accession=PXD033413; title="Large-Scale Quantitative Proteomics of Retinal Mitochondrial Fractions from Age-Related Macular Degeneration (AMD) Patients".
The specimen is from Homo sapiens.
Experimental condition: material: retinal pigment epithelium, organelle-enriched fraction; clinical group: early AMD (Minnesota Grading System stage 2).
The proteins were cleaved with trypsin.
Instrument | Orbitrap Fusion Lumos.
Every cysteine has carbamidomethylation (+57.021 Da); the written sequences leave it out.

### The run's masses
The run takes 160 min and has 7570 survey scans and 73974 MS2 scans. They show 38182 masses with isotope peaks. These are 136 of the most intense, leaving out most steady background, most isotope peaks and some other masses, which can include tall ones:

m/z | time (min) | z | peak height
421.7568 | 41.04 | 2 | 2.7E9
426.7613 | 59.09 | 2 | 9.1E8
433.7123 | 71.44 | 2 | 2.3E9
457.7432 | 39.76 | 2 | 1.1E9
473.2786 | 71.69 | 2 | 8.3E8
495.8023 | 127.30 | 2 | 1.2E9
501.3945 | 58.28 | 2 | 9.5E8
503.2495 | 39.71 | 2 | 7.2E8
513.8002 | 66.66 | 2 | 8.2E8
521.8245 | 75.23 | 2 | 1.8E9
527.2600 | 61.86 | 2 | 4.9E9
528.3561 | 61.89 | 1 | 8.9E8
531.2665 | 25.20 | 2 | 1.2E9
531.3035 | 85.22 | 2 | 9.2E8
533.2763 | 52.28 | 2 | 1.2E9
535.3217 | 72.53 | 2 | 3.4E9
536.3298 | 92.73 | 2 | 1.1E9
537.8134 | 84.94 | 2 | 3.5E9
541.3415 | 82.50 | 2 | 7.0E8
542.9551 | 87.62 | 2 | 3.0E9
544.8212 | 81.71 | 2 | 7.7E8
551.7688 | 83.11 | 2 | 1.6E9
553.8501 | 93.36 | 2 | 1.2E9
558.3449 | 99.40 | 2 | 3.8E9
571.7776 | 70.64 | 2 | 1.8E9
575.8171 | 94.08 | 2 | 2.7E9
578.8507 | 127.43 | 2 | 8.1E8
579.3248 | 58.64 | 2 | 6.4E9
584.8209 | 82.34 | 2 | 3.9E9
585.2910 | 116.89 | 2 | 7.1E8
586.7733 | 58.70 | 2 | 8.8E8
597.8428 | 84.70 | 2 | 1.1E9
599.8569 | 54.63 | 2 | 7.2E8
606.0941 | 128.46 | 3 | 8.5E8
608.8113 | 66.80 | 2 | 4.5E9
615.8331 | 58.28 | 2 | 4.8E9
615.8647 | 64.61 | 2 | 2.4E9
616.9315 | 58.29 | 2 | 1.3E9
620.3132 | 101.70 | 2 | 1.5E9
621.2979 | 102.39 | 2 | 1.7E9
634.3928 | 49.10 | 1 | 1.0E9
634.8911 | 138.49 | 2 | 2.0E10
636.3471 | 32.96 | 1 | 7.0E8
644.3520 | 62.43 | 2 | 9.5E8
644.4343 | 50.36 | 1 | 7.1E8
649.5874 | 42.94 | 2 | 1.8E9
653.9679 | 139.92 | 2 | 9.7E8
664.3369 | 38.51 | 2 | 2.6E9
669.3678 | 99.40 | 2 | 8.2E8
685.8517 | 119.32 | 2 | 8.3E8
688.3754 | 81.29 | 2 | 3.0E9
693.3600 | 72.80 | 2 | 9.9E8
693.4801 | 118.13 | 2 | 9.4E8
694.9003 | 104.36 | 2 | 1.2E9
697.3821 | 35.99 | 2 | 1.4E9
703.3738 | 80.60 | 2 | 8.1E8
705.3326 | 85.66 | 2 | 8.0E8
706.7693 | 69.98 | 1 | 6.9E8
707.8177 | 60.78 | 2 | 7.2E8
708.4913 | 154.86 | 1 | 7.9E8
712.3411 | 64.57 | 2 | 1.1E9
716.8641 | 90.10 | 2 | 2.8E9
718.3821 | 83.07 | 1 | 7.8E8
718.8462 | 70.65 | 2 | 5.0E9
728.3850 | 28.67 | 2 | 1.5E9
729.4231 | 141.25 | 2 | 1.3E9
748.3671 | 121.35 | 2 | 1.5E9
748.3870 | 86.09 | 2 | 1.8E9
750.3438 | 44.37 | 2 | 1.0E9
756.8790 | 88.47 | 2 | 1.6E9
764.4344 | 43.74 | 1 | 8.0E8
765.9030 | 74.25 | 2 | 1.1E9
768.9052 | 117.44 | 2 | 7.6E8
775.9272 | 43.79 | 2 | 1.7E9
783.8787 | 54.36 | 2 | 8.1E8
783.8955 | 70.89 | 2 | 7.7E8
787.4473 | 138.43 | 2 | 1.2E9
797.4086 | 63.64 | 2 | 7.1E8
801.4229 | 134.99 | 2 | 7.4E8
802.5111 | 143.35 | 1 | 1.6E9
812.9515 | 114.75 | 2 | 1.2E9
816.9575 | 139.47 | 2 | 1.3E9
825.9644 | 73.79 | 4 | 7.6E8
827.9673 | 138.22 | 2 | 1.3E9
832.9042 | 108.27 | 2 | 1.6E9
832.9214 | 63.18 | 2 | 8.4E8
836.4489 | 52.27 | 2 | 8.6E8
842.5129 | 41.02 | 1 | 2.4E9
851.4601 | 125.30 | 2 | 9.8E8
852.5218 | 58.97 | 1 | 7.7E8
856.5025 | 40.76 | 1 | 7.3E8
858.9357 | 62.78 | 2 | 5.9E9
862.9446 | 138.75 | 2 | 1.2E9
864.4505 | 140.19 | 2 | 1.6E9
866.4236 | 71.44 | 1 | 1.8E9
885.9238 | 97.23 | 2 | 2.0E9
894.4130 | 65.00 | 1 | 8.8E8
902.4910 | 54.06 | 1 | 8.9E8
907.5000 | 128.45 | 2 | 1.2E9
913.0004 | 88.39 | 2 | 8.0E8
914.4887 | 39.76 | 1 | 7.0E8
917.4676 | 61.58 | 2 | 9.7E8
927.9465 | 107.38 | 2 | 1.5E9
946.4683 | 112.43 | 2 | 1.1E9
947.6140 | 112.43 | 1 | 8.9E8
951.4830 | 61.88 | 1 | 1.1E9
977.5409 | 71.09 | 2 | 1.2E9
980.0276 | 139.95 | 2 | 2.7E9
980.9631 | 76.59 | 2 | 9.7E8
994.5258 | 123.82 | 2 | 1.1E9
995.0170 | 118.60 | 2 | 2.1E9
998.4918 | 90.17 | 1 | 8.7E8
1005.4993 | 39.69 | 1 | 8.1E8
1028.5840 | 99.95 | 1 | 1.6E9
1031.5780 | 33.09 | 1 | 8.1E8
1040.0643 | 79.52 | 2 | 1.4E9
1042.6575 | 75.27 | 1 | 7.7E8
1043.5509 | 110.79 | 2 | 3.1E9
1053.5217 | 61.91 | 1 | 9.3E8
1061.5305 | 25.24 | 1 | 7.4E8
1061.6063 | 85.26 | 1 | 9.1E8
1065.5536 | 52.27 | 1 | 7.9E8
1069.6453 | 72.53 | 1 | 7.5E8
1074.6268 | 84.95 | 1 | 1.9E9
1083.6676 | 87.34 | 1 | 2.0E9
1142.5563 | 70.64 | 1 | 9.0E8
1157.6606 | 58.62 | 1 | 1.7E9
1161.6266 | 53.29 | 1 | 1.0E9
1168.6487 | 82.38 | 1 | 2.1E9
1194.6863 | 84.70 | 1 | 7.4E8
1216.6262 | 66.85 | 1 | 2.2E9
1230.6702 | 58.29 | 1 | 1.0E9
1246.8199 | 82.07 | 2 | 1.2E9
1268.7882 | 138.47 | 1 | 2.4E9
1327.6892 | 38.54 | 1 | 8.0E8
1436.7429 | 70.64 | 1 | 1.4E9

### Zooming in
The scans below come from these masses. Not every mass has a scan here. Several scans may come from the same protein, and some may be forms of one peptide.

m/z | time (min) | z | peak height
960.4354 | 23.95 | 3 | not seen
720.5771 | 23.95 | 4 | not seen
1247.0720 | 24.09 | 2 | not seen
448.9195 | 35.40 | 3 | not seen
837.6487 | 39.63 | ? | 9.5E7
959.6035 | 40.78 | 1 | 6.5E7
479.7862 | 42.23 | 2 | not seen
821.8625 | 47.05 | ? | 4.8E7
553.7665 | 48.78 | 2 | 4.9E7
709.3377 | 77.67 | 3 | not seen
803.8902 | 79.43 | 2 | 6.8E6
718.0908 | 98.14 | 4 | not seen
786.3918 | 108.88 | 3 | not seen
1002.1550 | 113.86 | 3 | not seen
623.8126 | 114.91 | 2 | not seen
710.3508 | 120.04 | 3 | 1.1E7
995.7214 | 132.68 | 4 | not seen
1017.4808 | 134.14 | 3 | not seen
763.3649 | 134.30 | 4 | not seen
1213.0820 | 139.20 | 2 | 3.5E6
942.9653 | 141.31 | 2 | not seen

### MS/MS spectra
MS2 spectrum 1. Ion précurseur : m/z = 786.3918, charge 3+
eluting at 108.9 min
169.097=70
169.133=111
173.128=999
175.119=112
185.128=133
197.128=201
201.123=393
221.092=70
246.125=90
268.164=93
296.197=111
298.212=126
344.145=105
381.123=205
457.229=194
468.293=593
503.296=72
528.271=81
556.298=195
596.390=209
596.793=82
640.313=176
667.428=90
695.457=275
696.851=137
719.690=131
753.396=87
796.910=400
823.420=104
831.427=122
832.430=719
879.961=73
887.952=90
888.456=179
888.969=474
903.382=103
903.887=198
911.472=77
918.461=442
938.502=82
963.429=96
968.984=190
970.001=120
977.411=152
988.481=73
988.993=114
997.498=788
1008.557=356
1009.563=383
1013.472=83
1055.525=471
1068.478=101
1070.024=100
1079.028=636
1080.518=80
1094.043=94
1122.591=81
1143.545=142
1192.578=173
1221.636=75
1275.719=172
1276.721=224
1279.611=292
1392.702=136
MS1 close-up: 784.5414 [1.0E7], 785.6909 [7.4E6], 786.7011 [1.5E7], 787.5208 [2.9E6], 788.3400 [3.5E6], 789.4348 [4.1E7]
Fragment matches: [(175.119, "y1"), (503.296, "y5"), (831.427, "y8"), (918.461, "y9"), (1055.525, "y10"), (528.271, "y10++"), (1192.578, "y11"), (596.793, "y11++"), (1279.611, "y12"), (640.313, "y12++"), (1392.702, "y13"), (696.851, "y13++"), (753.396, "y14++"), (796.910, "y15++"), (832.430, "y16++"), (888.969, "y17++"), (968.984, "y18++"), (997.498, "y19++"), (1079.028, "y20++"), (719.690, "y20+++"), (201.123, "b2"), (823.420, "y16-H2O++"), (879.961, "y17-H2O++"), (988.481, "y19-H2O++"), (988.993, "y19-NH3++"), (1070.024, "y20-H2O++"), (173.128, "a2"), (185.128, "internal-LA"), (221.092, "internal-YG"), (381.123, "internal-YGC")]
Match: SLYGCLASLLSHHSAQELAGSR
Probability: 99%

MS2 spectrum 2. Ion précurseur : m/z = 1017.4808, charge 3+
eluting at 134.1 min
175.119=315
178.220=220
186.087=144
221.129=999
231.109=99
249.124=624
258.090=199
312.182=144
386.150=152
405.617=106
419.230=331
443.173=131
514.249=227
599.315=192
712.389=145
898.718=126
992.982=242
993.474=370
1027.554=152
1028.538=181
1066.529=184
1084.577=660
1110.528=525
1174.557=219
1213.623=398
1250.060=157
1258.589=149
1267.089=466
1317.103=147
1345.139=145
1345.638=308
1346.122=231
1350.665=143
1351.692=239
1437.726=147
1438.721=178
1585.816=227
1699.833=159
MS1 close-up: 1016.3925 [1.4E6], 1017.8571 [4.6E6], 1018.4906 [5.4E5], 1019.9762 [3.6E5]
Fragment matches: [(175.119, "y1"), (312.182, "y2"), (599.315, "y4"), (712.389, "y5"), (1027.554, "y8"), (1084.577, "y9"), (1213.623, "y10"), (1350.665, "y11"), (1437.726, "y12"), (1699.833, "y14"), (992.982, "y17++"), (1174.557, "y20++"), (1267.089, "y22++"), (1345.139, "y24++"), (249.124, "b2"), (419.230, "b4"), (1066.529, "b10"), (1258.589, "y22-NH3++"), (231.109, "b2-H2O"), (221.129, "a2"), (186.087, "internal-GQ"), (1345.638, "y24++ M+1"), (1438.721, "y12 M+1")]
Match: TFLGVGQESFGEVDFSHEGPAFLTWHR
Probability: 99%

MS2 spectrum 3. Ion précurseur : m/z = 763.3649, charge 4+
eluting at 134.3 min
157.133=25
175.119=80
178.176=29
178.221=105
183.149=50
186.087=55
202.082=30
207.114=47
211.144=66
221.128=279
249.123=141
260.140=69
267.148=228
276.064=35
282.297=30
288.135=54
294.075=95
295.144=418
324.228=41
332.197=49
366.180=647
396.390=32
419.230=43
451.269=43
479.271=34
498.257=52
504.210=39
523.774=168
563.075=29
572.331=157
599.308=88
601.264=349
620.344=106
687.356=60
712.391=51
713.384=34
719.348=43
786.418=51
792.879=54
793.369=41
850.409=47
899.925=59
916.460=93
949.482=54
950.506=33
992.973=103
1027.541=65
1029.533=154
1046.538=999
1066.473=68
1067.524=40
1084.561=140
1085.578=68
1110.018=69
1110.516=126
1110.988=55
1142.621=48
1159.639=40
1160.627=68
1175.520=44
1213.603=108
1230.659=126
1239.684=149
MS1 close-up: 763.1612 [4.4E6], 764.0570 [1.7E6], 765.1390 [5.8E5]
The same neutral mass as scan 2, in a different charge state and at about the same time. Recurring here: scan 2's b4, y1, y4, y5, y8, y9, y10 and y17++.
Fragment matches: [(175.119, "y1"), (498.257, "y3"), (599.308, "y4"), (712.391, "y5"), (1027.541, "y8"), (1084.561, "y9"), (1213.603, "y10"), (719.348, "y12++"), (792.879, "y13++"), (850.409, "y14++"), (899.925, "y15++"), (992.973, "y17++"), (1110.018, "y19++"), (249.123, "b2"), (419.230, "b4"), (1067.524, "y9-NH3"), (221.128, "a2"), (332.197, "internal-AFL"), (1110.516, "y19++ M+1")]
Match: TFLGVGQESFGEVDFSHEGPAFLTWHR
Probability: 99%
Probably co-isolated: FFALPYVDHFLR/2 at m/z 762.90, with b2 295.144, b3 366.180, y4 572.331, y5 687.356, y7 949.482, y8 1046.538, y10 1230.659

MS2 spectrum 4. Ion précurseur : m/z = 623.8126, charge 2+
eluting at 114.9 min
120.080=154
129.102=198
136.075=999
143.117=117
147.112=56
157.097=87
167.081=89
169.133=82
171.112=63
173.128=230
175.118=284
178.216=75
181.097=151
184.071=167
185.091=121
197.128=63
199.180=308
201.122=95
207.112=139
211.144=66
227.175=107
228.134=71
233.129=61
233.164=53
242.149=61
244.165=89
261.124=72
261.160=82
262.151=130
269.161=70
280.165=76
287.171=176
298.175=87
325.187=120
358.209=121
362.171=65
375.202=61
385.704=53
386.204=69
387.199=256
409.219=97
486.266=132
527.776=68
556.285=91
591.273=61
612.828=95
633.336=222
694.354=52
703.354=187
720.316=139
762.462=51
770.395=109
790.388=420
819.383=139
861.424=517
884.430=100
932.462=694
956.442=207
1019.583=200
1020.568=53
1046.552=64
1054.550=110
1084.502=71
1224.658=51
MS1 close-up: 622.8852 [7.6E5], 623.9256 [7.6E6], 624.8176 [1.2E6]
Fragment matches: [(175.118, "y1"), (409.219, "y3"), (556.285, "y4"), (703.354, "y5"), (790.388, "y6"), (861.424, "y7"), (932.462, "y8"), (386.204, "b5"), (184.071, "b3-H2O"), (358.209, "a5"), (242.149, "internal-GLA"), (120.080, "imm. F")]
Match: GSGLAASFFSFR
Probability: 99%

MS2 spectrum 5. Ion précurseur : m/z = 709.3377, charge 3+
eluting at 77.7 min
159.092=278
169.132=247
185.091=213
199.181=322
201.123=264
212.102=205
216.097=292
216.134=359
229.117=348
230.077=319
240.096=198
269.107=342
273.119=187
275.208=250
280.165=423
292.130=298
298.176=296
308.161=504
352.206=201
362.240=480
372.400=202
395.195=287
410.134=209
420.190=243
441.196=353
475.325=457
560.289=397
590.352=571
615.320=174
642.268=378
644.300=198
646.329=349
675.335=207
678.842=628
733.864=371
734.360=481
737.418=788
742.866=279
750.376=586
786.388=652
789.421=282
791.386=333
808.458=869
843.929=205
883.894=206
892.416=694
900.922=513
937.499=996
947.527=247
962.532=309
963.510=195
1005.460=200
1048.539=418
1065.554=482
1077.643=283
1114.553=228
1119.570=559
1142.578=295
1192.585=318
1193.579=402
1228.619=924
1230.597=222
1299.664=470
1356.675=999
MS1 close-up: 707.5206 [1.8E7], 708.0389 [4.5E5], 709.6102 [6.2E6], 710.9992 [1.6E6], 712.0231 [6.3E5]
Fragment matches: [(275.208, "y2"), (362.240, "y3"), (475.325, "y4"), (590.352, "y5"), (737.418, "y6"), (808.458, "y7"), (937.499, "y8"), (1065.554, "y9"), (1228.619, "y10"), (1299.664, "y11"), (1356.675, "y12"), (678.842, "y12++"), (742.866, "y13++"), (786.388, "y14++"), (900.922, "y16++"), (441.196, "b4"), (642.268, "b6"), (1048.539, "y9-NH3"), (733.864, "y13-H2O++"), (734.360, "y13-NH3++"), (892.416, "y16-NH3++"), (308.161, "b3-H2O"), (185.091, "a2"), (298.176, "a3"), (201.123, "internal-IS"), (216.097, "internal-SQ"), (216.134, "internal-SK"), (229.117, "internal-ID"), (230.077, "internal-DN"), (273.119, "internal-SQG"), (292.130, "internal-YQ"), (420.190, "internal-QGAY")]
Match: [-17.0265]-QTIDNSQGAYQEAFDISKK
Probability: 99%

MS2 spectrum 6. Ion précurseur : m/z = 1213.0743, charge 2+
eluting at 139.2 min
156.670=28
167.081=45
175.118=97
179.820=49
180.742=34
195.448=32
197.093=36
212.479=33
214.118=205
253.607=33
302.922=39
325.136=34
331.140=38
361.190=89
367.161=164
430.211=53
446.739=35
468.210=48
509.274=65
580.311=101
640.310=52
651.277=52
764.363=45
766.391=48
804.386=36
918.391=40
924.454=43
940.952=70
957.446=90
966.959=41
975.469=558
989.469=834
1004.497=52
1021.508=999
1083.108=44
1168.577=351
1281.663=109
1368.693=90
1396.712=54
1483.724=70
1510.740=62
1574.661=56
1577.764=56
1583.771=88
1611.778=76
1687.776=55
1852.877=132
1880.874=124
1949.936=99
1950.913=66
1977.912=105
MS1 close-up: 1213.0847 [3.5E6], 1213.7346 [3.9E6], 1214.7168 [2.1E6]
Fragment matches: [(175.118, "y1"), (580.311, "y4"), (766.391, "y5"), (924.454, "y7"), (1021.508, "y8"), (1168.577, "y9"), (1281.663, "y10"), (1368.693, "y11"), (1611.778, "y13"), (1880.874, "y16"), (940.952, "y16++"), (1977.912, "y17"), (989.469, "y17++"), (214.118, "b2"), (361.190, "b3"), (197.093, "b2-NH3"), (430.211, "b4-H2O"), (367.161, "internal-PPGD")]
Match: VNFSPPGDT[+27.9949]NSLFPGTWYLER
Probability: 35%
Lower-ranked matches: VNFSPPGDTNS[+27.9949]LFPGTWYLER, 30%; anything else, 35%
The fragments leave the site open.

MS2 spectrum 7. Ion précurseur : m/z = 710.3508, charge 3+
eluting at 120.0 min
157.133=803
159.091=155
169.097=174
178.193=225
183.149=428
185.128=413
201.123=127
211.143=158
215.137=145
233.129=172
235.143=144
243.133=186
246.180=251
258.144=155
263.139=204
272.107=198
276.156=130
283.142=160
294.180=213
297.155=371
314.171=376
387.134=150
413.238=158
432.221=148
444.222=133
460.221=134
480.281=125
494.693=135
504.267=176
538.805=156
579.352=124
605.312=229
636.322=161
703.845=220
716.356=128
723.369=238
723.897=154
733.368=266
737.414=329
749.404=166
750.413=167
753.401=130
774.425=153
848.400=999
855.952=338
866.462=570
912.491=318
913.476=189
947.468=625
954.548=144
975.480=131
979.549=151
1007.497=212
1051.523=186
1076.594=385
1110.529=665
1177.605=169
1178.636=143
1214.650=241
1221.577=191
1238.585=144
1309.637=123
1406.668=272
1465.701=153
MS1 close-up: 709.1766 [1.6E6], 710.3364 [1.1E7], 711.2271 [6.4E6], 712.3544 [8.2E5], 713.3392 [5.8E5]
Fragment matches: [(276.156, "y2"), (504.267, "y4"), (605.312, "y5"), (733.368, "y6"), (848.400, "y7"), (947.468, "y8"), (1110.529, "y9"), (1238.585, "y10"), (1309.637, "y11"), (1406.668, "y12"), (703.845, "y12++"), (185.128, "b2"), (314.171, "b3"), (413.238, "b4"), (723.369, "b6"), (258.144, "y2-H2O"), (1221.577, "y10-NH3"), (157.133, "a2"), (169.097, "internal-PA"), (215.137, "internal-LE-CO"), (235.143, "internal-VY-CO"), (243.133, "internal-LE"), (263.139, "internal-VY"), (297.155, "internal-PAQ"), (444.222, "internal-FPAQ"), (460.221, "internal-PAQY")]
Match: ALEVYFPAQYVDQTDLEK
Probability: 99%

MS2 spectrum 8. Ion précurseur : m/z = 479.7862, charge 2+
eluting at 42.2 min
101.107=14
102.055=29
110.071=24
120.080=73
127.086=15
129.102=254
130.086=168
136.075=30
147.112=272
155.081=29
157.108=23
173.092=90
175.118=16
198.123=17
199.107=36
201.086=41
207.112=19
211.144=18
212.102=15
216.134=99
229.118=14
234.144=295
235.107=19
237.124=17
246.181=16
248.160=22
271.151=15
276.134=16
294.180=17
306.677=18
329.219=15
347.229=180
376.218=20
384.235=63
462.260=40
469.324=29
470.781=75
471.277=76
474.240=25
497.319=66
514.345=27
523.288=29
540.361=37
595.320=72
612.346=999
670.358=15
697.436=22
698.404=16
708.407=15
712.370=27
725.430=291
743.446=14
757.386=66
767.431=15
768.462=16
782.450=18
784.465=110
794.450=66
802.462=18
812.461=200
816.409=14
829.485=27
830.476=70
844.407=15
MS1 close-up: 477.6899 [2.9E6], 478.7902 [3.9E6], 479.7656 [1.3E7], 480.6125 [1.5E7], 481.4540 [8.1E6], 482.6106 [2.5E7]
Fragment matches: [(147.112, "y1"), (234.144, "y2"), (347.229, "y3"), (462.260, "y4"), (802.462, "y7"), (271.151, "b2"), (384.235, "b3"), (497.319, "b4"), (612.346, "b5"), (306.677, "b5++"), (725.430, "b6"), (812.461, "b7"), (129.102, "y1-H2O"), (130.086, "y1-NH3"), (216.134, "y2-H2O"), (329.219, "y3-H2O"), (595.320, "b5-NH3"), (708.407, "b6-NH3"), (794.450, "b7-H2O"), (469.324, "a4"), (697.436, "a6"), (784.465, "a7"), (470.781, "p-H2O++"), (471.277, "p-NH3++"), (229.118, "internal-LD"), (101.107, "imm. K")]
Match: RNLLDLSK
Probability: 99%

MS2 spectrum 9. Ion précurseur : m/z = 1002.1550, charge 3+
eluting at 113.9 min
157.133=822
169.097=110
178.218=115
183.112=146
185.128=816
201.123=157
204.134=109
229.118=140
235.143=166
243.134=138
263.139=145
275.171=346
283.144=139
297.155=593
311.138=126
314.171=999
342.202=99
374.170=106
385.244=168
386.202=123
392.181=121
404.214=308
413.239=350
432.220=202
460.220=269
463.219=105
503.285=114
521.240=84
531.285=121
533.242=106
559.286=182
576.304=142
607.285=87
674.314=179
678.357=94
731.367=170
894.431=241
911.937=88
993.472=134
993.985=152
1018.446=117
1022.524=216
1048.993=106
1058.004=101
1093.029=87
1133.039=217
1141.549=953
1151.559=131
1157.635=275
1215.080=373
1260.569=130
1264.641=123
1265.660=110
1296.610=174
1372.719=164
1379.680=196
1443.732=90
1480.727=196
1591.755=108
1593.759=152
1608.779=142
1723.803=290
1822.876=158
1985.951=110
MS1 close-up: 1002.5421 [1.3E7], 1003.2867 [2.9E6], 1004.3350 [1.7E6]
Against scan 7, this peptide measures about 875.41 Da heavier. Recurring here: that scan's b2, b3 and b4. Moved by the same mass: that scan's y2 to 1151.559 (y10 here), y4 to 1379.680 (y12 here), y5 to 1480.727 (y13 here), y6 to 1608.779 (y14 here), y7 to 1723.803 (y15 here).
Fragment matches: [(204.134, "y2"), (275.171, "y3"), (404.214, "y4"), (503.285, "y5"), (731.367, "y7"), (894.431, "y8"), (1022.524, "y9"), (1151.559, "y10"), (1264.641, "y11"), (1379.680, "y12"), (1480.727, "y13"), (1608.779, "y14"), (1723.803, "y15"), (1822.876, "y16"), (911.937, "y16++"), (1985.951, "y17"), (993.472, "y17++"), (1093.029, "y19++"), (1141.549, "y20++"), (1215.080, "y21++"), (1296.610, "y22++"), (185.128, "b2"), (314.171, "b3"), (413.239, "b4"), (576.304, "b5"), (386.202, "y4-H2O"), (1591.755, "y14-NH3"), (1048.993, "y18-NH3++"), (1133.039, "y20-NH3++"), (157.133, "a2"), (385.244, "a4"), (169.097, "internal-PA"), (201.123, "internal-EV-CO"), (229.118, "internal-EV"), (235.143, "internal-VY-CO"), (243.134, "internal-LE"), (263.139, "internal-VY"), (283.144, "internal-YF-CO"), (297.155, "internal-PAQ"), (311.138, "internal-YF"), (342.202, "internal-LEV"), (374.170, "internal-EVY-H2O"), (392.181, "internal-EVY"), (460.220, "internal-PAQY"), (559.286, "internal-PAQYV"), (674.314, "internal-PAQYVD")]
Match: ALEVYFPAQYVDQTDLEKYNNVEAGK
Probability: 99%

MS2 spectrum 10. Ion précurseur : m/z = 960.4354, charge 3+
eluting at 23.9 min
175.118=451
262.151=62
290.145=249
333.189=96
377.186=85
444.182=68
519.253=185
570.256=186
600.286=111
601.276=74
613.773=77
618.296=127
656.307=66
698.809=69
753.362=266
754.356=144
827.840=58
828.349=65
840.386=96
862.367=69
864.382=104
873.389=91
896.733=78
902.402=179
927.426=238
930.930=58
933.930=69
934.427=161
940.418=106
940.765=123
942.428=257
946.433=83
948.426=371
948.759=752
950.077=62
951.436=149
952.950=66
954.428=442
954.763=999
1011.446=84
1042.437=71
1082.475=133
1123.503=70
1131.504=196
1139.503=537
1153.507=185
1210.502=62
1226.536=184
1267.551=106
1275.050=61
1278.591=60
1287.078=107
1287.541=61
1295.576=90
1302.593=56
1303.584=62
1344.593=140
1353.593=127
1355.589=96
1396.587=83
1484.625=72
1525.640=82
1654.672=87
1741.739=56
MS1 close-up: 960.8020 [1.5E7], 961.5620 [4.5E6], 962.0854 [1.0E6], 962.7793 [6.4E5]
Fragment matches: [(175.118, "y1"), (290.145, "y2"), (618.296, "y5"), (1355.589, "y11"), (1131.504, "b20++"), (1295.576, "b23++"), (600.286, "y5-H2O"), (951.436, "y16-H2O++"), (948.426, "b17-NH3++"), (1287.078, "b23-NH3++"), (1344.593, "b24-NH3++"), (954.428, "p-H2O+++"), (954.763, "p-NH3+++"), (444.182, "internal-DGRD")]
Match: GRCEAVTADSRPHSPQYPHDGRDDR
Probability: 60%
Lower-ranked matches: anything else, 40%
Probably co-isolated: SPEGPREEEAAGGEEESPDSSPHGEASR/3 at m/z 960.74, with y2 262.151, y3 333.189, y5 519.253, y6 656.307, y7 753.362, y9 927.426, b10 1082.475, y11 1139.503, b11 1153.507, y12 1226.536, b13 1267.551, b14 1396.587, y14 1484.625, b15 1525.640, b16 1654.672

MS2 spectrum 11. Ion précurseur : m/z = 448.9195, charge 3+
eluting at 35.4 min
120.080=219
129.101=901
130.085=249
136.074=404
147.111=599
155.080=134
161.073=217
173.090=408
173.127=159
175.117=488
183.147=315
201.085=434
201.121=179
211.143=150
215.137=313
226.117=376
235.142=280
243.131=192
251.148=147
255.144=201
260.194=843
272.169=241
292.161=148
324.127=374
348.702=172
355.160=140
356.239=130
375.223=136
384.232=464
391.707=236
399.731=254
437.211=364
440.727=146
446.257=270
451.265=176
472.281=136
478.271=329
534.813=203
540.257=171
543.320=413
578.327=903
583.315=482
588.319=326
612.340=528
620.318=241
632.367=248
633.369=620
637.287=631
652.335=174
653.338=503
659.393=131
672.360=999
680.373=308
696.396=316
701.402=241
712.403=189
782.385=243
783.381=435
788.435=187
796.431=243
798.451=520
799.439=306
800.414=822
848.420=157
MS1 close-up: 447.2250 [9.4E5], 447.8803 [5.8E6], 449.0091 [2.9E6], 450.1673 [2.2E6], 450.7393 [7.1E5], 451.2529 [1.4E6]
Compared with scan 8, this peptide measures about 386.18 Da heavier. The peaks in common include that scan's b3, b5 and y1. Moved by the same mass: that scan's y2 to 620.318 (y5 here), y4 to 848.420 (y7 here).
Fragment matches: [(147.111, "y1"), (620.318, "y5"), (848.420, "y7"), (384.232, "b3"), (612.340, "b5"), (129.101, "y1-H2O"), (130.085, "y1-NH3"), (356.239, "a3")]
Match: RNLLDLSKEEK
Probability: 90%

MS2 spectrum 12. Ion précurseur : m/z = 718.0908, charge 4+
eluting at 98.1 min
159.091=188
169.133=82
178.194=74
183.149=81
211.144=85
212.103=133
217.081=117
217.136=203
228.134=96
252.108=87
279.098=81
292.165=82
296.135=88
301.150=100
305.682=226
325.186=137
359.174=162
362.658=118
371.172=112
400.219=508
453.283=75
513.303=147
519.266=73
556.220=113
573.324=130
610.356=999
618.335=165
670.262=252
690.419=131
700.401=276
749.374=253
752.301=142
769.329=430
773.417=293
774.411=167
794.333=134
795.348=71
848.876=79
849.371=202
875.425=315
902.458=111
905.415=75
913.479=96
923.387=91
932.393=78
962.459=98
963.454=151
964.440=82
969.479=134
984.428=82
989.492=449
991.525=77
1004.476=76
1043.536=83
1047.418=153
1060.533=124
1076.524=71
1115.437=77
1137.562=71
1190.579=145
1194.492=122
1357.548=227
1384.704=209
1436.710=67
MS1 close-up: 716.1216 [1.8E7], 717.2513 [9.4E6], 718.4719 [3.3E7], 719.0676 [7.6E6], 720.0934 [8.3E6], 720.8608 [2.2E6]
Fragment matches: [(301.150, "y3"), (400.219, "y4"), (513.303, "y5"), (610.356, "y6"), (305.682, "y6++"), (773.417, "y7"), (902.458, "y8"), (989.492, "y9"), (1060.533, "y10"), (1384.704, "y13"), (969.479, "y17++"), (296.135, "b3"), (556.220, "b5"), (670.262, "b6"), (769.329, "b7"), (932.393, "b8"), (1047.418, "b9"), (1194.492, "b10"), (1357.548, "b11"), (848.876, "b14++"), (905.415, "b15++"), (752.301, "b7-NH3"), (183.149, "internal-PI-CO"), (211.144, "internal-PI"), (212.103, "internal-PN"), (217.081, "internal-SE"), (228.134, "internal-NL"), (279.098, "internal-YD"), (292.165, "internal-YK"), (325.186, "internal-PNL"), (453.283, "internal-KPNL")]
Match: GTHMENVYDFYKPNLASEYPIVD[-18.0106]GK
Probability: 85%
Lower-ranked matches: anything else, 15%

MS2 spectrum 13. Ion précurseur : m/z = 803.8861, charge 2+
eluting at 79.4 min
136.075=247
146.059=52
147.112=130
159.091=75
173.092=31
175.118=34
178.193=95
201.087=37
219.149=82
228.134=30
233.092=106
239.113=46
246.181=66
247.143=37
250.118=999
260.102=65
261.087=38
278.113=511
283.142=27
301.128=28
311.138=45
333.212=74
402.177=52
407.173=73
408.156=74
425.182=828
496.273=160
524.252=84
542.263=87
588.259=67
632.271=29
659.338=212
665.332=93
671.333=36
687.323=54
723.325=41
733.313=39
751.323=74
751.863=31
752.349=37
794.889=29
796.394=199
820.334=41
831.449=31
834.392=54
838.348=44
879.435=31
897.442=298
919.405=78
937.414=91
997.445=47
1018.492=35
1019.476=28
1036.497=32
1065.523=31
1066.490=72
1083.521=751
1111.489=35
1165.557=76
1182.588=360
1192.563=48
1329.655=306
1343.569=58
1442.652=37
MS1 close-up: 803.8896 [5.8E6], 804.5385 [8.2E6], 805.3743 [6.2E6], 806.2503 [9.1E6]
Fragment matches: [(147.112, "y1"), (246.181, "y2"), (333.212, "y3"), (496.273, "y4"), (659.338, "y5"), (796.394, "y6"), (897.442, "y7"), (1083.521, "y8"), (542.263, "y8++"), (1182.588, "y9"), (1329.655, "y10"), (665.332, "y10++"), (278.113, "b2"), (425.182, "b3"), (524.252, "b4"), (1111.489, "b8"), (879.435, "y7-H2O"), (1066.490, "y8-NH3"), (1165.557, "y9-NH3"), (260.102, "b2-H2O"), (261.087, "b2-NH3"), (407.173, "b3-H2O"), (408.156, "b3-NH3"), (1343.569, "b10-H2O"), (1442.652, "b11-H2O"), (250.118, "a2"), (219.149, "internal-FV-CO"), (239.113, "internal-TH"), (247.143, "internal-FV"), (283.142, "internal-YF-CO"), (301.128, "internal-HY"), (311.138, "internal-YF"), (402.177, "internal-THY"), (136.075, "imm. Y"), (159.091, "imm. W")]
Match: NYFVWTHYYSVK
Probability: 99%

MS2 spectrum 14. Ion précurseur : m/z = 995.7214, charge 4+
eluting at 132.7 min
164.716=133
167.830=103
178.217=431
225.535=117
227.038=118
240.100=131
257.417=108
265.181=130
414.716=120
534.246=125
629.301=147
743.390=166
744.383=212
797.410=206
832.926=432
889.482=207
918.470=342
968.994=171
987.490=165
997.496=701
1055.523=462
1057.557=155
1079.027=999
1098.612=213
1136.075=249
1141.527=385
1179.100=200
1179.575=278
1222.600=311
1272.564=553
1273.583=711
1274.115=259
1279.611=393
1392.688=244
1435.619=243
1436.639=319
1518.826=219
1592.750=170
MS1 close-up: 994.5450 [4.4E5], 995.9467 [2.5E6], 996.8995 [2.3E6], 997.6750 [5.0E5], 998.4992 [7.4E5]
Fragment matches: [(918.470, "y9"), (1055.523, "y10"), (1279.611, "y12"), (1392.688, "y13"), (968.994, "y18++"), (997.496, "y19++"), (1079.027, "y20++"), (1222.600, "y23++"), (987.490, "b9"), (1141.527, "b11"), (1272.564, "b12"), (1435.619, "b13"), (744.383, "y14-H2O++")]
Match: ASLYLSTHNGN[-17.0265]MYTSSLYGCLASLLSHHSAQELAGSR
Probability: 25%
Lower-ranked matches: ASLYLSTHN[-17.0265]GNMYTSSLYGCLASLLSHHSAQELAGSR, 10%; anything else, 65%
The fragments leave the site open.

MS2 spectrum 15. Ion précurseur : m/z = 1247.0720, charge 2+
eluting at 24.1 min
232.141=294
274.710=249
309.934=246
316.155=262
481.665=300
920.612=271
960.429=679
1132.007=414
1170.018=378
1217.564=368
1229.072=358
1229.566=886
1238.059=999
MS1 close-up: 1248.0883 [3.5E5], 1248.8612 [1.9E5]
Fragment matches: [(232.141, "y2"), (960.429, "b9"), (1132.007, "y20-NH3++"), (1238.059, "p-H2O++")]
Match: GRCEAVTADSRPHSPQYPHDGR
Probability: 60%
Lower-ranked matches: anything else, 40%

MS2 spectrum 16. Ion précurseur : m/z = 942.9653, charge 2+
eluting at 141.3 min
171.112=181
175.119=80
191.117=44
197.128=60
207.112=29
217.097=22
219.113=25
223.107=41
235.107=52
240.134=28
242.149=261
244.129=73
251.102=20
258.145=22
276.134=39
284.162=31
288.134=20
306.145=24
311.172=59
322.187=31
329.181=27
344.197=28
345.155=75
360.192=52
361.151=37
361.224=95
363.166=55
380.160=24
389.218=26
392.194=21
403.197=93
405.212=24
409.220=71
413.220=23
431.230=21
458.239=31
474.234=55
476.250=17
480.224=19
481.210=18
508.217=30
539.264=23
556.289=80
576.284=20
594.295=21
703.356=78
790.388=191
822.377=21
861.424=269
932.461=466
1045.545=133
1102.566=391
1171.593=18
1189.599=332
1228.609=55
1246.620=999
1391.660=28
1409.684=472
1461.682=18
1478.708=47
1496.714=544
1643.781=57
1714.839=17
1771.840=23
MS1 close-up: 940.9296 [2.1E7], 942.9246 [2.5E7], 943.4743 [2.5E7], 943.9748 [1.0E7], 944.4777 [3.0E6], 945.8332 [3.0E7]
Compared with scan 4, the neutral mass is about 638.31 Da heavier. Recurring here: that scan's y1, y3, y4, y5, y6, y7 and y8.
Fragment matches: [(175.119, "y1"), (322.187, "y2"), (409.220, "y3"), (556.289, "y4"), (703.356, "y5"), (790.388, "y6"), (861.424, "y7"), (932.461, "y8"), (1045.545, "y9"), (1102.566, "y10"), (1189.599, "y11"), (1246.620, "y12"), (1409.684, "y13"), (1496.714, "y14"), (1643.781, "y15"), (1771.840, "y17"), (171.112, "b2"), (242.149, "b3"), (389.218, "b4"), (476.250, "b5"), (392.194, "y3-NH3"), (539.264, "y4-NH3"), (1171.593, "y11-H2O"), (1228.609, "y12-H2O"), (1391.660, "y13-H2O"), (1478.708, "y14-H2O"), (458.239, "b5-H2O"), (822.377, "b9-H2O"), (361.224, "a4"), (191.117, "internal-AF-CO"), (207.112, "internal-FS-CO"), (217.097, "internal-FS-H2O"), (219.113, "internal-AF"), (223.107, "internal-SY-CO"), (235.107, "internal-FS"), (240.134, "internal-SGL-H2O"), (251.102, "internal-SY"), (258.145, "internal-SGL"), (276.134, "internal-GAF"), (288.134, "internal-AFS-H2O"), (306.145, "internal-AFS"), (329.181, "internal-SGLA"), (363.166, "internal-GAFS")]
Match: IGAFSYGSGLAASFFSFR
Probability: 99%

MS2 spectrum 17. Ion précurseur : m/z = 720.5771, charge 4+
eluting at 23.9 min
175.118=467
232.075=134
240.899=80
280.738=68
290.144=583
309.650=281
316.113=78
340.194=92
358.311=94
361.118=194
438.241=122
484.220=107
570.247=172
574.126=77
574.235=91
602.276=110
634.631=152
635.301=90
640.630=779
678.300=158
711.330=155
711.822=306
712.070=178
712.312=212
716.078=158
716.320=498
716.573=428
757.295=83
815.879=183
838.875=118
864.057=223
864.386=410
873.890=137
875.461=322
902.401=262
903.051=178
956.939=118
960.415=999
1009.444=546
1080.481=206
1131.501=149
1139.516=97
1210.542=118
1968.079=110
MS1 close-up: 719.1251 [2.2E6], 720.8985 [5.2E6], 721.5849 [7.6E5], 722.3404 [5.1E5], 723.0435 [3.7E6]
Fragment matches: [(175.118, "y1"), (290.144, "y2"), (309.650, "y5++"), (484.220, "y8++"), (678.300, "y11++"), (838.875, "y14++"), (640.630, "y16+++"), (574.235, "b5"), (960.415, "b9"), (602.276, "b11++"), (956.939, "b17++"), (716.320, "b19+++"), (1131.501, "b20++"), (864.057, "b23+++"), (902.401, "b24+++"), (1009.444, "y17-NH3++"), (716.078, "p-H2O++++"), (361.118, "internal-CEA"), (864.386, "b23+++ M+1")]
Match: GRCEAVTADSRPHSPQYPHDGRDDR
Probability: 90%

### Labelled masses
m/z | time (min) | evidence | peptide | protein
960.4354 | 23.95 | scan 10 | GRCEAVTADSRPHSPQYPHDGRDDR (uncertain) | TYRP1, if the peptide is right
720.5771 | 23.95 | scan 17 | GRCEAVTADSRPHSPQYPHDGRDDR | TYRP1
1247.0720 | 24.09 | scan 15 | GRCEAVTADSRPHSPQYPHDGR (uncertain) | TYRP1, if the peptide is right
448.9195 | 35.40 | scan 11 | RNLLDLSKEEK | TYRP1
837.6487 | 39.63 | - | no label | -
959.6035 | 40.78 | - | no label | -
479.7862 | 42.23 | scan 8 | RNLLDLSK | TYRP1
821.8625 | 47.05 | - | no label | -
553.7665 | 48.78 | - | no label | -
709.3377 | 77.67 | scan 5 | [-17.0265]-QTIDNSQGAYQEAFDISKK | YWHAQ
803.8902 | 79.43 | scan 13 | NYFVWTHYYSVK | TYRP1
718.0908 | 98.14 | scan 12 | GTHMENVYDFYKPNLASEYPIVD[-18.0106]GK | HMGCS2
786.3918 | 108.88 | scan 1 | SLYGCLASLLSHHSAQELAGSR | HMGCS2
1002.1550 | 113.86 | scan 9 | ALEVYFPAQYVDQTDLEKYNNVEAGK | HMGCS2
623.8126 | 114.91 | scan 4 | GSGLAASFFSFR | HMGCS2
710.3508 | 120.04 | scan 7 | ALEVYFPAQYVDQTDLEK | HMGCS2
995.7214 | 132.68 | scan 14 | ASLYLSTHNGN[-17.0265]MYTSSLYGCLASLLSHHSAQELAGSR (only a guess) | HMGCS2, if the peptide is right
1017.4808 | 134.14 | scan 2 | TFLGVGQESFGEVDFSHEGPAFLTWHR | TYRP1
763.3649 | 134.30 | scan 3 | TFLGVGQESFGEVDFSHEGPAFLTWHR | TYRP1
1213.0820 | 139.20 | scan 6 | VNFSPPGDT[+27.9949]NSLFPGTWYLER (only a guess) | HMGCS2, if the peptide is right
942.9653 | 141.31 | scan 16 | IGAFSYGSGLAASFFSFR | HMGCS2

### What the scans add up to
- Scans 1, 4, 7, 9, 12 and 16: 6 peptides of Hydroxymethylglutaryl-CoA synthase, mitochondrial (HMGCS2, P54868). These scans cover residues 58-83, 232-256 and 385-424 of its 508 residues. Scans 6 and 14 may belong here too.
- Scans 2, 3, 8, 11, 13 and 17: 5 peptides of 5,6-dihydroxyindole-2-carboxylic acid oxidase (TYRP1, P17643). These scans cover residues 63-87, 131-141, 186-197 and 199-225 of its 537 residues. Scans 10 and 15 may belong here too.